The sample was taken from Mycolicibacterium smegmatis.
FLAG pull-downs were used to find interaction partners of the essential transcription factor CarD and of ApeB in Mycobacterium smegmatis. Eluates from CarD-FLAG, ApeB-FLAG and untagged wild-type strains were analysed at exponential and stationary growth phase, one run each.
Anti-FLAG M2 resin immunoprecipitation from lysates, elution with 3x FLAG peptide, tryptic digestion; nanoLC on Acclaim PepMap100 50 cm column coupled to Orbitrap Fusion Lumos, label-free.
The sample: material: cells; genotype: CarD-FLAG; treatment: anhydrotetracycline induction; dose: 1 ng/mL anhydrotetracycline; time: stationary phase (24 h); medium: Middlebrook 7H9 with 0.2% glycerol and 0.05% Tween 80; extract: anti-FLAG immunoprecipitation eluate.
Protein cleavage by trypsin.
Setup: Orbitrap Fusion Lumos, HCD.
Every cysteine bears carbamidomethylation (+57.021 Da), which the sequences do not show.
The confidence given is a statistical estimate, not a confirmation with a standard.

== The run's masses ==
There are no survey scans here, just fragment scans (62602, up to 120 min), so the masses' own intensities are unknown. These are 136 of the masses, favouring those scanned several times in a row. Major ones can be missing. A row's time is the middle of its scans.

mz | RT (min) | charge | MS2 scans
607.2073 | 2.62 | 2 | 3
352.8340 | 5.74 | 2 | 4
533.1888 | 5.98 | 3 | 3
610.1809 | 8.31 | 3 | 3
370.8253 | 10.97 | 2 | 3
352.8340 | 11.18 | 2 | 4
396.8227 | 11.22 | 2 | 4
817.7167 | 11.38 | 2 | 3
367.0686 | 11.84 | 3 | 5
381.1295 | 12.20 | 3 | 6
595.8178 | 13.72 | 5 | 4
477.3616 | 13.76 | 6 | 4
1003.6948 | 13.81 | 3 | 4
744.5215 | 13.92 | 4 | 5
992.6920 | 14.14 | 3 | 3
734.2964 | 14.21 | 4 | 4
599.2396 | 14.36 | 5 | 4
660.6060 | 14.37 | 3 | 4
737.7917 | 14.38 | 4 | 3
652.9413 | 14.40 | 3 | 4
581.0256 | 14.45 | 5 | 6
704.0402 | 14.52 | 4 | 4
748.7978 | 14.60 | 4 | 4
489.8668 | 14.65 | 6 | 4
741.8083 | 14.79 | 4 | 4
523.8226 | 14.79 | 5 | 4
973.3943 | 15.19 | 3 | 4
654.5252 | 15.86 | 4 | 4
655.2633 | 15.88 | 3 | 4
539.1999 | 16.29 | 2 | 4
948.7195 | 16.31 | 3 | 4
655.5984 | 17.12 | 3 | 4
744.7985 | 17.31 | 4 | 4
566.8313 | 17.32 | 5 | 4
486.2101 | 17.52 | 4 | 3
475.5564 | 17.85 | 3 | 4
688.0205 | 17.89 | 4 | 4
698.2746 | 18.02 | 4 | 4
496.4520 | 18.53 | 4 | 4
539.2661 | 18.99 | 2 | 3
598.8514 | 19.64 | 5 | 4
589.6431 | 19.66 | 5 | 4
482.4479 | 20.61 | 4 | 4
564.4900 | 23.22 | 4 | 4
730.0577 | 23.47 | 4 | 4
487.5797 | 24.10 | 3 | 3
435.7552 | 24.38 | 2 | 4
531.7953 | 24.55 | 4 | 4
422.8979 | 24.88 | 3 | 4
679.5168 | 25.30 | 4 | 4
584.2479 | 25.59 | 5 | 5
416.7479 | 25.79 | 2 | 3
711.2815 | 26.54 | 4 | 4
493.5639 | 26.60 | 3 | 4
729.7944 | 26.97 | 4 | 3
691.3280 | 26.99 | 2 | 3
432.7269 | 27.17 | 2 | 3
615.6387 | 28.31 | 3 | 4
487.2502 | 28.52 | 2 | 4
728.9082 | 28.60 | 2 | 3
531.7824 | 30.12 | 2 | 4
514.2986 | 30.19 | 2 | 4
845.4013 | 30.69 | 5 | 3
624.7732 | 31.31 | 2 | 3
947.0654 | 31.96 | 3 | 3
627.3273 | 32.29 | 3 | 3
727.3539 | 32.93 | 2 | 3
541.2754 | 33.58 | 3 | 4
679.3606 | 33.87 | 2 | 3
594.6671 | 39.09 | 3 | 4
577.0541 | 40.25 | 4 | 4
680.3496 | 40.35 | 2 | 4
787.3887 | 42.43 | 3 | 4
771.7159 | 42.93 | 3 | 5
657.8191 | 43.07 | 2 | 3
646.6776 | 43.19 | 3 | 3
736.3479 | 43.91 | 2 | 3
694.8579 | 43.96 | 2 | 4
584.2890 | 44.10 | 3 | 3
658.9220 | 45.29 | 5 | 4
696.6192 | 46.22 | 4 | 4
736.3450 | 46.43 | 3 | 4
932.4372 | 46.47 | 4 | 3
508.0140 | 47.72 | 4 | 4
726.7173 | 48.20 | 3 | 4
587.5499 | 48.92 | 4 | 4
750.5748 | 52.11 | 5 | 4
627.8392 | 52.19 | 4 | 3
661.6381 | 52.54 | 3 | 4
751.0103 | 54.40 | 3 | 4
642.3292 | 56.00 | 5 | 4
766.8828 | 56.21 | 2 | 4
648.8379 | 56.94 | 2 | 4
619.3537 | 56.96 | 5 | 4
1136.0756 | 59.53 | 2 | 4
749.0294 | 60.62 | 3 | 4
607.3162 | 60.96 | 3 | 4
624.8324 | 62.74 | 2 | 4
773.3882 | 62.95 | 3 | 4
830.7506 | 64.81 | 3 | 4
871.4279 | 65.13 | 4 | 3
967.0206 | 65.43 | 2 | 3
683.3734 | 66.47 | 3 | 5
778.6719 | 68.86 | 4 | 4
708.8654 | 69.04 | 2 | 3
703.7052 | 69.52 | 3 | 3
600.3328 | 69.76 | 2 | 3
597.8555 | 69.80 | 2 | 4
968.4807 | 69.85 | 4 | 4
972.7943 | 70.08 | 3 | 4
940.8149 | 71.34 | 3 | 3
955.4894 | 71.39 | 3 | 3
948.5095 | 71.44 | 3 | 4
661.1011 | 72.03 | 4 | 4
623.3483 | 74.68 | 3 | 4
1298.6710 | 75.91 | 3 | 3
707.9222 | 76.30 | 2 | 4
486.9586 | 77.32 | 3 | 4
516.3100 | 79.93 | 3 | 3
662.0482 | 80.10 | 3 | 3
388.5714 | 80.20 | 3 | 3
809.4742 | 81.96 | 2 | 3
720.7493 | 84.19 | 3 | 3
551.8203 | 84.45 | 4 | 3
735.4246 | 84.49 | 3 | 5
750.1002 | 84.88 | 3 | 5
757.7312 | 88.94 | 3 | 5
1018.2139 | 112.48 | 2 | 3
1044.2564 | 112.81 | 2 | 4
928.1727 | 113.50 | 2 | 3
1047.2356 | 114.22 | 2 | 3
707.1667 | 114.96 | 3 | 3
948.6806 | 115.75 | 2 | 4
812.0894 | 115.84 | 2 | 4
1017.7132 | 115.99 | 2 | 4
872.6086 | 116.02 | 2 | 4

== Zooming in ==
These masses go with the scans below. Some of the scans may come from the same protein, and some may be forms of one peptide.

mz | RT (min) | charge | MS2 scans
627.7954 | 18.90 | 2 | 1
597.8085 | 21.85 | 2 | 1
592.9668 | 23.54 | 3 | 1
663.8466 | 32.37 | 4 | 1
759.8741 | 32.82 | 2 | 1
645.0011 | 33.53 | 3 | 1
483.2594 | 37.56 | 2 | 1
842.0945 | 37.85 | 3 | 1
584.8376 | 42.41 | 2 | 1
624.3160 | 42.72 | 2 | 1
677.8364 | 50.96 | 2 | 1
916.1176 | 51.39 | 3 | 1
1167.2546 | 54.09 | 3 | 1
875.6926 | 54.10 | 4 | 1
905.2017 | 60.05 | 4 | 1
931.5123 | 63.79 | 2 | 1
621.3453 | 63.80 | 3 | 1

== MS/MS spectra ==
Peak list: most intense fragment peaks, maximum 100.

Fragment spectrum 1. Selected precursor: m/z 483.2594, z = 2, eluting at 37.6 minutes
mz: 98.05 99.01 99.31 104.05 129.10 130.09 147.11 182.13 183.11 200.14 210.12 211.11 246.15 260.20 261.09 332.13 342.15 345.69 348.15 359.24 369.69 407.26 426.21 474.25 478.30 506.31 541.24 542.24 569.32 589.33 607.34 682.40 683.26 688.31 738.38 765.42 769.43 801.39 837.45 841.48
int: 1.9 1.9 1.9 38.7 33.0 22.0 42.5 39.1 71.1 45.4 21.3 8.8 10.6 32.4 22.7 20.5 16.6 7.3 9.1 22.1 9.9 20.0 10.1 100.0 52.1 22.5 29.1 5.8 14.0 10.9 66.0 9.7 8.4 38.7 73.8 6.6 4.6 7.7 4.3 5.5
Interpretation: QVMEAFLK, secure, 99%
Peak labels: 147.11 = y1, 260.20 = y2, 407.26 = y3, 478.30 = y4, 607.34 = y5, 738.38 = y6, 369.69 = y6 2+, 837.45 = y7, 129.10 = y1-H2O, 130.09 = y1-NH3, 589.33 = y5-H2O, 210.12 = b2-H2O, 211.11 = b2-NH3, 342.15 = b3-NH3, 541.24 = b5-H2O, 688.31 = b6-H2O, 801.39 = b7-H2O, 200.14 = a2, 474.25 = p-H2O 2+, 261.09 = int ME, 332.13 = int MEA, 348.15 = int EAF, 104.05 = Imm-M

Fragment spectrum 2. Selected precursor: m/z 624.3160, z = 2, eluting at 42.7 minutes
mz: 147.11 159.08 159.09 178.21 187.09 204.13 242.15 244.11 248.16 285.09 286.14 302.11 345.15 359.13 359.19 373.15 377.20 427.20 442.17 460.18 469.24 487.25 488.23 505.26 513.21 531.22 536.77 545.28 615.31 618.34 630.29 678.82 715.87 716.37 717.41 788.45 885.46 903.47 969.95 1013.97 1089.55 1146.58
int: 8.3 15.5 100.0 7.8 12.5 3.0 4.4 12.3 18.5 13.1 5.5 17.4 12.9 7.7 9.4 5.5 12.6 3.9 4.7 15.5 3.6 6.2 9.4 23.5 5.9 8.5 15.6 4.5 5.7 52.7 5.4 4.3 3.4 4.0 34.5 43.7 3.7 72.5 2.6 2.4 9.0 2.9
Interpretation: TGWDAVLQETK, secure, 99%
Peak labels: 147.11 = y1, 248.16 = y2, 377.20 = y3, 505.26 = y4, 618.34 = y5, 717.41 = y6, 788.45 = y7, 903.47 = y8, 1089.55 = y9, 545.28 = y9 2+, 1146.58 = y10, 159.08 = b2, 345.15 = b3, 460.18 = b4, 531.22 = b5, 630.29 = b6, 359.19 = y3-H2O, 487.25 = y4-H2O, 488.23 = y4-NH3, 885.46 = y8-H2O, 536.77 = y9-NH3 2+, 442.17 = b4-H2O, 513.21 = b5-H2O, 615.31 = p-H2O 2+, 242.15 = int LQ, 244.11 = int GW, 286.14 = int DAV, 302.11 = int WD, 359.13 = int GWD, 373.15 = int WDA, 159.09 = Imm-W

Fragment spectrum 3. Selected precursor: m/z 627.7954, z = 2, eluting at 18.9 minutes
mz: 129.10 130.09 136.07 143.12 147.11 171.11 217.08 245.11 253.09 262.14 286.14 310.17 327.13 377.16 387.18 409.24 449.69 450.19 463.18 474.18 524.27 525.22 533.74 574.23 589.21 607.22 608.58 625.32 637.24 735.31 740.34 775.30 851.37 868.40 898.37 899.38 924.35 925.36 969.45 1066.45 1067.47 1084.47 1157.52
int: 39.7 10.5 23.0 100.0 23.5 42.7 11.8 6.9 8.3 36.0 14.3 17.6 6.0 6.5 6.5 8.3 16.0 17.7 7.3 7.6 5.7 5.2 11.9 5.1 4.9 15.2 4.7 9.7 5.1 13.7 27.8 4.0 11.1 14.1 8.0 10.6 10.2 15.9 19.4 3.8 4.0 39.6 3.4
Interpretation: AVDTQDTDVYK, secure, 99%
Peak labels: 147.11 = y1, 310.17 = y2, 409.24 = y3, 524.27 = y4, 625.32 = y5, 740.34 = y6, 868.40 = y7, 969.45 = y8, 1084.47 = y9, 171.11 = b2, 286.14 = b3, 387.18 = b4, 129.10 = y1-H2O, 130.09 = y1-NH3, 851.37 = y7-NH3, 533.74 = y9-H2O 2+, 143.12 = a2, 217.08 = int DT, 136.07 = Imm-Y

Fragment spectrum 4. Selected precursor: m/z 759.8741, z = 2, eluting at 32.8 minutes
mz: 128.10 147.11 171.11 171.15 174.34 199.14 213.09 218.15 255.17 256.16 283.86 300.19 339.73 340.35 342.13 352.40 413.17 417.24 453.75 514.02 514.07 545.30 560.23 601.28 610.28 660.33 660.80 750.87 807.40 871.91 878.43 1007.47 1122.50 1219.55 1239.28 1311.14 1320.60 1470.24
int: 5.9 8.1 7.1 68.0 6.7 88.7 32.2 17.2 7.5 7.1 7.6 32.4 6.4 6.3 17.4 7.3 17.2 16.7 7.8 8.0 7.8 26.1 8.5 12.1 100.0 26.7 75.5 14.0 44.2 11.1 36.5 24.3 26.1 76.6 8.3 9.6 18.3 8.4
Interpretation: VVTPDEAFDQAQAK, secure, 99%
Peak labels: 147.11 = y1, 218.15 = y2, 417.24 = y4, 545.30 = y5, 660.33 = y6, 807.40 = y7, 878.43 = y8, 1007.47 = y9, 1122.50 = y10, 1219.55 = y11, 610.28 = y11 2+, 1320.60 = y12, 660.80 = y12 2+, 199.14 = b2, 300.19 = b3, 601.28 = y11-H2O 2+, 171.15 = a2, 750.87 = p-H2O 2+, 213.09 = int PD, 342.13 = int PDE, 413.17 = int PDEA, 560.23 = int PDEAF

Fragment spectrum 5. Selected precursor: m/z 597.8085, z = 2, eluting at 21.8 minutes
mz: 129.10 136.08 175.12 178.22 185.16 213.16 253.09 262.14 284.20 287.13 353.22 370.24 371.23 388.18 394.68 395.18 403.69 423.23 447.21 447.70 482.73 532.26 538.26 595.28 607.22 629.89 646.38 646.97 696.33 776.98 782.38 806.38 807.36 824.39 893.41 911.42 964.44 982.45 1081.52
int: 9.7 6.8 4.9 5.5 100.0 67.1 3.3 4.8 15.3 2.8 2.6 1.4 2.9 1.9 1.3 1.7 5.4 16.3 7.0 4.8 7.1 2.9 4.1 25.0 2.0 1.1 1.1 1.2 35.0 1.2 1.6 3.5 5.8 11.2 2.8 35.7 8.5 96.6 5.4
Interpretation: IVASQTGDFTR, secure, 99%
Peak labels: 175.12 = y1, 423.23 = y3, 538.26 = y4, 595.28 = y5, 696.33 = y6, 824.39 = y7, 911.42 = y8, 982.45 = y9, 1081.52 = y10, 213.16 = b2, 284.20 = b3, 371.23 = b4, 806.38 = y7-H2O, 807.36 = y7-NH3, 403.69 = y7-H2O 2+, 893.41 = y8-H2O, 447.21 = y8-H2O 2+, 447.70 = y8-NH3 2+, 964.44 = y9-H2O, 482.73 = y9-H2O 2+, 532.26 = y10-H2O 2+, 353.22 = b4-H2O, 185.16 = a2, 287.13 = int ASQ, 388.18 = int ASQT

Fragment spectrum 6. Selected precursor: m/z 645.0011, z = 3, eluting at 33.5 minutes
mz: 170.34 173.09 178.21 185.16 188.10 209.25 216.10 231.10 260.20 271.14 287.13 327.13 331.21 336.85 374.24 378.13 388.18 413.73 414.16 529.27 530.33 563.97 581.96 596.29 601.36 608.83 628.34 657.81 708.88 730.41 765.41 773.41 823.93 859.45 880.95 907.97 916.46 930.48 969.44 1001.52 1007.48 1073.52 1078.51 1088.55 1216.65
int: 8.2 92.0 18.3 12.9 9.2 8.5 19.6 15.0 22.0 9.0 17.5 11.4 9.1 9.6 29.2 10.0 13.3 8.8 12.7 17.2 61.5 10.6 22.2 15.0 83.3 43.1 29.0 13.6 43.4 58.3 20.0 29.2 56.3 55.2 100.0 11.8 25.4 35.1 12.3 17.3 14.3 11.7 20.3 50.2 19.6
Interpretation: TANTESIKSAAEEAGVNLK, secure, 99%
Peak labels: 260.20 = y2, 374.24 = y3, 530.33 = y5, 601.36 = y6, 730.41 = y7, 859.45 = y8, 930.48 = y9, 1001.52 = y10, 1088.55 = y11, 1216.65 = y12, 608.83 = y12 2+, 708.88 = y14 2+, 773.41 = y15 2+, 823.93 = y16 2+, 880.95 = y17 2+, 916.46 = y18 2+, 173.09 = b2, 287.13 = b3, 388.18 = b4, 657.81 = b13-H2O 2+, 188.10 = int NT-CO, 216.10 = int NT, 231.10 = int TE, 271.14 = int GVN

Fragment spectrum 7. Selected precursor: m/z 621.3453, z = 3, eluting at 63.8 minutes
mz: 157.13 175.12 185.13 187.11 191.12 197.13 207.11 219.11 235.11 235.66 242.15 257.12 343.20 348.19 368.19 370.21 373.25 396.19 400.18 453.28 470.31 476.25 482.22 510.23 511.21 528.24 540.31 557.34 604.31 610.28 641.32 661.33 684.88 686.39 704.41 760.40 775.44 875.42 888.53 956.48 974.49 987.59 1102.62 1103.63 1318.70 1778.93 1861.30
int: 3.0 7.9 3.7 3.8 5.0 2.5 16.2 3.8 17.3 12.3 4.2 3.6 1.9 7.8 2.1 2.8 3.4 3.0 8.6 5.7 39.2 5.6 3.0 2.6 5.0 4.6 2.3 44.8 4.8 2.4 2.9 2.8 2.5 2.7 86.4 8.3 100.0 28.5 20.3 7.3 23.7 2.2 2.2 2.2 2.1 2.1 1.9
Interpretation: SFIQQGVDVIAFSPVVR, secure, 99%
Peak labels: 175.12 = y1, 373.25 = y3, 470.31 = y4, 235.66 = y4 2+, 557.34 = y5, 704.41 = y6, 775.44 = y7, 888.53 = y8, 987.59 = y9, 1102.62 = y10, 235.11 = b2, 348.19 = b3, 476.25 = b4, 604.31 = b5, 661.33 = b6, 760.40 = b7, 875.42 = b8, 974.49 = b9, 453.28 = y4-NH3, 540.31 = y5-NH3, 686.39 = y6-H2O, 684.88 = y13-H2O 2+, 956.48 = b9-H2O, 207.11 = a2, 157.13 = int IA-CO, 185.13 = int IA, 191.12 = int AF-CO, 197.13 = int PV, 219.11 = int AF, 242.15 = int IQ, 257.12 = int QQ, 370.21 = int IQQ, 400.18 = int QGVD, 1103.63 = y10 M+1

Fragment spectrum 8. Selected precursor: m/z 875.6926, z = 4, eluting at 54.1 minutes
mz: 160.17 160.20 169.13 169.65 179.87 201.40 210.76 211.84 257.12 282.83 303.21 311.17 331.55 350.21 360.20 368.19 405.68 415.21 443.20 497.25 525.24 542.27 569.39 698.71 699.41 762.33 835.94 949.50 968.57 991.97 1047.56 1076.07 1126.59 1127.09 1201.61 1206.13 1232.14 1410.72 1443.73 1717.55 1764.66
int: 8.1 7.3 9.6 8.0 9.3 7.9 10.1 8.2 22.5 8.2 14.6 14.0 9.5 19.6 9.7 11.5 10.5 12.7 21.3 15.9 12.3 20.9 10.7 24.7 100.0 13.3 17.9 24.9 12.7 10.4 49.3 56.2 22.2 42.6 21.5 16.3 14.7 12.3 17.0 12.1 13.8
Interpretation: AGQWVADQYASATGPVNIVQLEGTTGADPAIDRK, probable, 90%
Peak labels: 303.21 = y2, 699.41 = y6, 350.21 = y6 2+, 1201.61 = y12, 1443.73 = y14, 835.94 = y16 2+, 949.50 = y18 2+, 1047.56 = y20 2+, 698.71 = y20 3+, 1076.07 = y21 2+, 1126.59 = y22 2+, 257.12 = b3, 443.20 = b4, 542.27 = b5, 1232.14 = y25-H2O 2+, 525.24 = b5-NH3, 415.21 = a4, 311.17 = int PVN, 368.19 = int GPVN, 1127.09 = y22 2+ M+1

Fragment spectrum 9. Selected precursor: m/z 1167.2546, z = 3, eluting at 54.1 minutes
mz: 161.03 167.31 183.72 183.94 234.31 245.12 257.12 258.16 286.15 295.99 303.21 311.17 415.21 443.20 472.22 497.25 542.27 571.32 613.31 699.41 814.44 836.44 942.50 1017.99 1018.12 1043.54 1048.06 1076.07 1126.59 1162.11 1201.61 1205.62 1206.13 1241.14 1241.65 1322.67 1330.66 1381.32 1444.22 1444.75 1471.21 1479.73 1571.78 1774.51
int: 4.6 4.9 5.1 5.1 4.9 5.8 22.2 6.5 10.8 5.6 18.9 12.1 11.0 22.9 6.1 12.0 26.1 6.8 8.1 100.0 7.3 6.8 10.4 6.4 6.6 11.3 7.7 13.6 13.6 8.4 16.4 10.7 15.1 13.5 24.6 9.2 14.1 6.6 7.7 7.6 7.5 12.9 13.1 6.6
Same neutral mass as scan 8, in a different charge state and at about the same time. Recurring here: scan 8's b3, b4, b5, y2, y6, y12, y21 2+ and y22 2+.
Interpretation: AGQWVADQYASATGPVNIVQLEGTTGADPAIDRK, secure, 99%
Peak labels: 303.21 = y2, 699.41 = y6, 814.44 = y7, 942.50 = y9, 1043.54 = y10, 1201.61 = y12, 1330.66 = y13, 1571.78 = y15, 1076.07 = y21 2+, 1126.59 = y22 2+, 1162.11 = y23 2+, 1205.62 = y24 2+, 1241.14 = y25 2+, 1322.67 = y26 2+, 1444.22 = y28 2+, 1479.73 = y29 2+, 257.12 = b3, 443.20 = b4, 542.27 = b5, 613.31 = b6, 1471.21 = y29-NH3 2+, 415.21 = a4, 258.16 = int WV-CO, 286.15 = int WV, 311.17 = int PVN, 472.22 = int WVAD, 1241.65 = y25 2+ M+1

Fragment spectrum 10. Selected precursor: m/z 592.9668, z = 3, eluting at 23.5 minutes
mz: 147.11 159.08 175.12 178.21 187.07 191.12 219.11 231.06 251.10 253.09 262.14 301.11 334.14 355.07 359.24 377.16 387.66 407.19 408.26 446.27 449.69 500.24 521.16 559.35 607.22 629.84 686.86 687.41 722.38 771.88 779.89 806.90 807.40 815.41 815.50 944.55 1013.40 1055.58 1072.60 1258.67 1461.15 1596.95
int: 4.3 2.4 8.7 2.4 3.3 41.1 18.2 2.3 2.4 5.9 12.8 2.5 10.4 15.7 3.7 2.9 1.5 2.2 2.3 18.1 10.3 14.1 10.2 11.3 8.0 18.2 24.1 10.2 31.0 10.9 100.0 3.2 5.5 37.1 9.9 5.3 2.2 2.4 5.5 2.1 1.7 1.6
Interpretation: FADANGEQEKQISAIR, secure, 99%
Peak labels: 175.12 = y1, 359.24 = y3, 446.27 = y4, 559.35 = y5, 687.41 = y6, 815.50 = y7, 408.26 = y7 2+, 944.55 = y8, 1072.60 = y9, 1258.67 = y11, 629.84 = y11 2+, 686.86 = y12 2+, 722.38 = y13 2+, 779.89 = y14 2+, 815.41 = y15 2+, 219.11 = b2, 334.14 = b3, 1055.58 = y9-NH3, 806.90 = y15-NH3 2+, 191.12 = a2, 159.08 = int SA, 187.07 = int AD, 301.11 = int DAN, 807.40 = y15-NH3 2+ M+1

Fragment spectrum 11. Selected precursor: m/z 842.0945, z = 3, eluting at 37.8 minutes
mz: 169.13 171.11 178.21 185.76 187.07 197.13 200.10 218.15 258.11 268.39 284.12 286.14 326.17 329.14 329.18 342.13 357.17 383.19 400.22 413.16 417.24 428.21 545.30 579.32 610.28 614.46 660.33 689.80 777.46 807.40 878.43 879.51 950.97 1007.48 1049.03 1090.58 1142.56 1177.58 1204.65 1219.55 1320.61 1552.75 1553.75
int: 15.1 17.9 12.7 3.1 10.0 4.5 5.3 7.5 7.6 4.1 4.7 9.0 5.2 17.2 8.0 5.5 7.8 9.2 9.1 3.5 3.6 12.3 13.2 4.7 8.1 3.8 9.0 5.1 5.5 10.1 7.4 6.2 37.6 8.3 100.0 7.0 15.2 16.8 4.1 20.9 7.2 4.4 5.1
Against scan 4, this peptide measures about 1005.53 Da heavier. Shared peaks include that scan's y5, y6, y7, y8, y9, y11, y11 2+ and y12. Moved by the same mass: scan 4's b2 to 1204.65 (b12 here).
Interpretation: VAAGEPVPERVVTPDEAFDQAQAK, secure, 99%
Peak labels: 218.15 = y2, 417.24 = y4, 545.30 = y5, 660.33 = y6, 807.40 = y7, 878.43 = y8, 1007.48 = y9, 1219.55 = y11, 610.28 = y11 2+, 1320.61 = y12, 950.97 = y17 2+, 1049.03 = y19 2+, 1177.58 = y22 2+, 171.11 = b2, 428.21 = b5, 1204.65 = b12, 329.18 = y3-NH3, 400.22 = y4-NH3, 169.13 = int PV-CO, 187.07 = int GE, 197.13 = int PV, 200.10 = int QA, 258.11 = int AGE, 284.12 = int GEP, 326.17 = int EPV, 329.14 = int AAGE, 342.13 = int PDE, 383.19 = int GEPV, 413.16 = int PDEA, 579.32 = int PVPER

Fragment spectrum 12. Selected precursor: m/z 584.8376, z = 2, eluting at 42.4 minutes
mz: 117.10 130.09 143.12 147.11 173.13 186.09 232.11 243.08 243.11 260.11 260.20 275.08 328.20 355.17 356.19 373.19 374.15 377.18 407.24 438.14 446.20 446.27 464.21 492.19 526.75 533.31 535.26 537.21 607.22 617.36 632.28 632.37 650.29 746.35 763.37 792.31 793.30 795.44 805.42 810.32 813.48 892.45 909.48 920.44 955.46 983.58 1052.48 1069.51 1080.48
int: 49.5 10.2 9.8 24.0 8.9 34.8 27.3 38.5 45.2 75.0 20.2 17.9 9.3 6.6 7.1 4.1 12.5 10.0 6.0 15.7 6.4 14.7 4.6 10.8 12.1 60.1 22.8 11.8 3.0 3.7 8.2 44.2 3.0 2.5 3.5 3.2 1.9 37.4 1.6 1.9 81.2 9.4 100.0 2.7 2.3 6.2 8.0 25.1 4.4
Interpretation: NAGIPVILTDR, probable, 90%
Peak labels: 617.36 = y5, 813.48 = y7, 407.24 = y7 2+, 983.58 = y9, 186.09 = b2, 243.11 = b3, 356.19 = b4, 373.19 = y3-H2O, 328.20 = a4
Another precursor seems to contribute: VCNYVSWIK, 2+, precursor 584.79. Ions: 147.11 = y1, 260.11 = b2, 260.20 = y2, 374.15 = b3, 446.27 = y3, 533.31 = y4, 537.21 = b4, 632.37 = y5, 795.44 = y6, 909.48 = y7, 1069.51 = y8

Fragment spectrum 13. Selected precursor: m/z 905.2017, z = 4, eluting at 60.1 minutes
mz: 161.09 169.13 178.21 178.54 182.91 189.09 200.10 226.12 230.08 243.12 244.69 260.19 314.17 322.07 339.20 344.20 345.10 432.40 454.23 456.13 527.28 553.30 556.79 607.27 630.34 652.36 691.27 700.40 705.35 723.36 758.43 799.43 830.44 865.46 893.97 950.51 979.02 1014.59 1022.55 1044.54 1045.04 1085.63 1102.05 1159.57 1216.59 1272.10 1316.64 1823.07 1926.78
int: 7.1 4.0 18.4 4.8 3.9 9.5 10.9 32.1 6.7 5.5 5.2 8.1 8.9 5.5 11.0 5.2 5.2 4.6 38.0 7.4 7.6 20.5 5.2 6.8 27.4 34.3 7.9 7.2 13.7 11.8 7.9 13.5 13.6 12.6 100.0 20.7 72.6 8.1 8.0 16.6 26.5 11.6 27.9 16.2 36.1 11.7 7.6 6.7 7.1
Interpretation: STPQIDVVFAQNDDMGLGAMEAIEAAGKKPGTDIK, probable, 90%
Peak labels: 260.19 = y2, 630.34 = y6, 758.43 = y7, 1014.59 = y10, 1085.63 = y11, 865.46 = y17 2+, 893.97 = y18 2+, 950.51 = y19 2+, 979.02 = y20 2+, 1044.54 = y21 2+, 1102.05 = y22 2+, 1159.57 = y23 2+, 1216.59 = y24 2+, 189.09 = b2, 527.28 = b5, 1272.10 = y25-NH3 2+, 723.36 = b7-H2O, 161.09 = a2, 200.10 = int AQ, 226.12 = int PQ, 230.08 = int ND, 314.17 = int DVV, 339.20 = int PQI, 345.10 = int NDD, 454.23 = int PQID, 553.30 = int PQIDV, 652.36 = int PQIDVV, 1045.04 = y21 2+ M+1

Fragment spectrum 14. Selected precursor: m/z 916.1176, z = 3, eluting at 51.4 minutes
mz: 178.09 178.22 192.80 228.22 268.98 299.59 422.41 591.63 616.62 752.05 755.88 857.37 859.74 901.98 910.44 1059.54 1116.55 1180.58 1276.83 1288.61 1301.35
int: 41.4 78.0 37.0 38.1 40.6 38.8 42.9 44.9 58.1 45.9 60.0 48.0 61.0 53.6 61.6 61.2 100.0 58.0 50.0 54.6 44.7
Interpretation: AVDTQDTDVYKTFIGADFIEEGRR, uncertain, 60%
Peak labels: 755.88 = y13 2+, 1116.55 = y19 2+, 1180.58 = y20 2+, 1288.61 = y22 2+, 910.44 = p-NH3 3+

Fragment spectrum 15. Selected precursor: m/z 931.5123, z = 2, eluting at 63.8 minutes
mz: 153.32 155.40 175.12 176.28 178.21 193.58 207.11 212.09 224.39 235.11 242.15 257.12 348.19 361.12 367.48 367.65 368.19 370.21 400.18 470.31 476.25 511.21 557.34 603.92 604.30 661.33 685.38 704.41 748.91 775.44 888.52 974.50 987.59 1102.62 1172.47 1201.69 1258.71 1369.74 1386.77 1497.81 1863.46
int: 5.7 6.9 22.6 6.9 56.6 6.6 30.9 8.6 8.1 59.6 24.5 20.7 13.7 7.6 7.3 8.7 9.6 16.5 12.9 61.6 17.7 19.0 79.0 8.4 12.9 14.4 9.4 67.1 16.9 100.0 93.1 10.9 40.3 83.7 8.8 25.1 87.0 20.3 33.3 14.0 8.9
Same neutral mass as scan 7, in a different charge state and at about the same time. Recurring here: scan 7's y1, y4, y5, y6, y7, y8, y9 and y10.
Interpretation: SFIQQGVDVIAFSPVVR, secure, 99%
Peak labels: 175.12 = y1, 470.31 = y4, 557.34 = y5, 704.41 = y6, 775.44 = y7, 888.52 = y8, 987.59 = y9, 1102.62 = y10, 1201.69 = y11, 1258.71 = y12, 1386.77 = y13, 235.11 = b2, 348.19 = b3, 476.25 = b4, 604.30 = b5, 661.33 = b6, 974.50 = b9, 1369.74 = y13-NH3, 1497.81 = y14-NH3, 748.91 = y14-H2O 2+, 207.11 = a2, 242.15 = int IQ, 257.12 = int QQ, 370.21 = int IQQ, 400.18 = int QGVD

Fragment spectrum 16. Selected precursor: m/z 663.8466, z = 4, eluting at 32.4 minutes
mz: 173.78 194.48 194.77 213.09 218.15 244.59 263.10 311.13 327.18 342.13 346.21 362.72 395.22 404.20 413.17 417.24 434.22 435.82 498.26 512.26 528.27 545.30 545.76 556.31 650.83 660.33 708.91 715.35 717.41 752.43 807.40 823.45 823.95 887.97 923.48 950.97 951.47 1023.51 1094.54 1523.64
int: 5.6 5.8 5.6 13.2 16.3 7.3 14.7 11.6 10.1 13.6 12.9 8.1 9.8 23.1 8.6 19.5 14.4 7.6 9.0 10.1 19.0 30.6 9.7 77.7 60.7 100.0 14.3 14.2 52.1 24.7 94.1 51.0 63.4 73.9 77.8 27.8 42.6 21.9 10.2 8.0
Relative to scan 11, this peptide measures about 128.10 Da heavier. Shared peaks include that scan's y2, y4, y5, y6, y7 and y17 2+. Shifted by that mass: scan 11's b5 to 556.31 (b6 here).
Interpretation: KVAAGEPVPERVVTPDEAFDQAQAK, secure, 99%
Peak labels: 218.15 = y2, 346.21 = y3, 417.24 = y4, 545.30 = y5, 660.33 = y6, 807.40 = y7, 404.20 = y7 2+, 950.97 = y17 2+, 556.31 = b6, 327.18 = b7 2+, 752.43 = b8, 717.41 = b14 2+, 823.45 = b16 2+, 887.97 = b17 2+, 923.48 = b18 2+, 528.27 = y5-NH3, 213.09 = int PD, 263.10 = int FD, 342.13 = int PDE, 413.17 = int PDEA, 823.95 = b16 2+ M+1, 951.47 = y17 2+ M+1

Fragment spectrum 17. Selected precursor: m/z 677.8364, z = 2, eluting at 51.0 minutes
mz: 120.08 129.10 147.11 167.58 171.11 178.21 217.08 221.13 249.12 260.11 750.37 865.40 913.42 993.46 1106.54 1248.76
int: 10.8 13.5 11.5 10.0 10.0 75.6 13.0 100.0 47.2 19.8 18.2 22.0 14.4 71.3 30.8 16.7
Interpretation: TFIGADFIEEGR, probable, 90%
Peak labels: 750.37 = y6, 865.40 = y7, 993.46 = y9, 1106.54 = y10, 249.12 = b2, 221.13 = a2, 171.11 = int IG, 120.08 = Imm-F

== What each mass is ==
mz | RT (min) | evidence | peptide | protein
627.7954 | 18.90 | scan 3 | AVDTQDTDVYK | ABC transporter periplasmic-binding protein YtfQ (A0QT50)
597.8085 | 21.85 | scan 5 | IVASQTGDFTR | ABC transporter periplasmic-binding protein YtfQ (A0QT50)
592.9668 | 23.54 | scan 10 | FADANGEQEKQISAIR | ABC transporter periplasmic-binding protein YtfQ (A0QT50)
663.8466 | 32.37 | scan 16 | KVAAGEPVPERVVTPDEAFDQAQAK | ABC transporter periplasmic-binding protein YtfQ (A0QT50)
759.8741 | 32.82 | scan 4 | VVTPDEAFDQAQAK | ABC transporter periplasmic-binding protein YtfQ (A0QT50)
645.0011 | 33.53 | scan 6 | TANTESIKSAAEEAGVNLK | ABC transporter periplasmic-binding protein YtfQ (A0QT50)
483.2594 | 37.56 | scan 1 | QVMEAFLK | ABC transporter periplasmic-binding protein YtfQ (A0QT50)
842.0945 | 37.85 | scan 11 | VAAGEPVPERVVTPDEAFDQAQAK | ABC transporter periplasmic-binding protein YtfQ (A0QT50)
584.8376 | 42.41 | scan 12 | NAGIPVILTDR | ABC transporter periplasmic-binding protein YtfQ (A0QT50)
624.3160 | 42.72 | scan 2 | TGWDAVLQETK | ABC transporter periplasmic-binding protein YtfQ (A0QT50)
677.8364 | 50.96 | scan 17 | TFIGADFIEEGR | ABC transporter periplasmic-binding protein YtfQ (A0QT50)
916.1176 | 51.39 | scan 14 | AVDTQDTDVYKTFIGADFIEEGRR (uncertain) | ABC transporter periplasmic-binding protein YtfQ (A0QT50), if the peptide is right
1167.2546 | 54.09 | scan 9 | AGQWVADQYASATGPVNIVQLEGTTGADPAIDRK | ABC transporter periplasmic-binding protein YtfQ (A0QT50)
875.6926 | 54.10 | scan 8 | AGQWVADQYASATGPVNIVQLEGTTGADPAIDRK | ABC transporter periplasmic-binding protein YtfQ (A0QT50)
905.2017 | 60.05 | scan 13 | STPQIDVVFAQNDDMGLGAMEAIEAAGKKPGTDIK | ABC transporter periplasmic-binding protein YtfQ (A0QT50)
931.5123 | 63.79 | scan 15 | SFIQQGVDVIAFSPVVR | ABC transporter periplasmic-binding protein YtfQ (A0QT50)
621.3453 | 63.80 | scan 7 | SFIQQGVDVIAFSPVVR | ABC transporter periplasmic-binding protein YtfQ (A0QT50)

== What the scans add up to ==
- Scans 1, 2, 3, 4, 5, 6, 7, 8, 9, 10, 11, 12, 13, 15, 16 and 17: 14 peptides of ABC transporter periplasmic-binding protein YtfQ (MSMEG_1712, A0QT50). These scans cover residues 54-150, 152-185, 200-210, 215-257 and 296-320 of its 328 residues. Scan 14 may belong here too.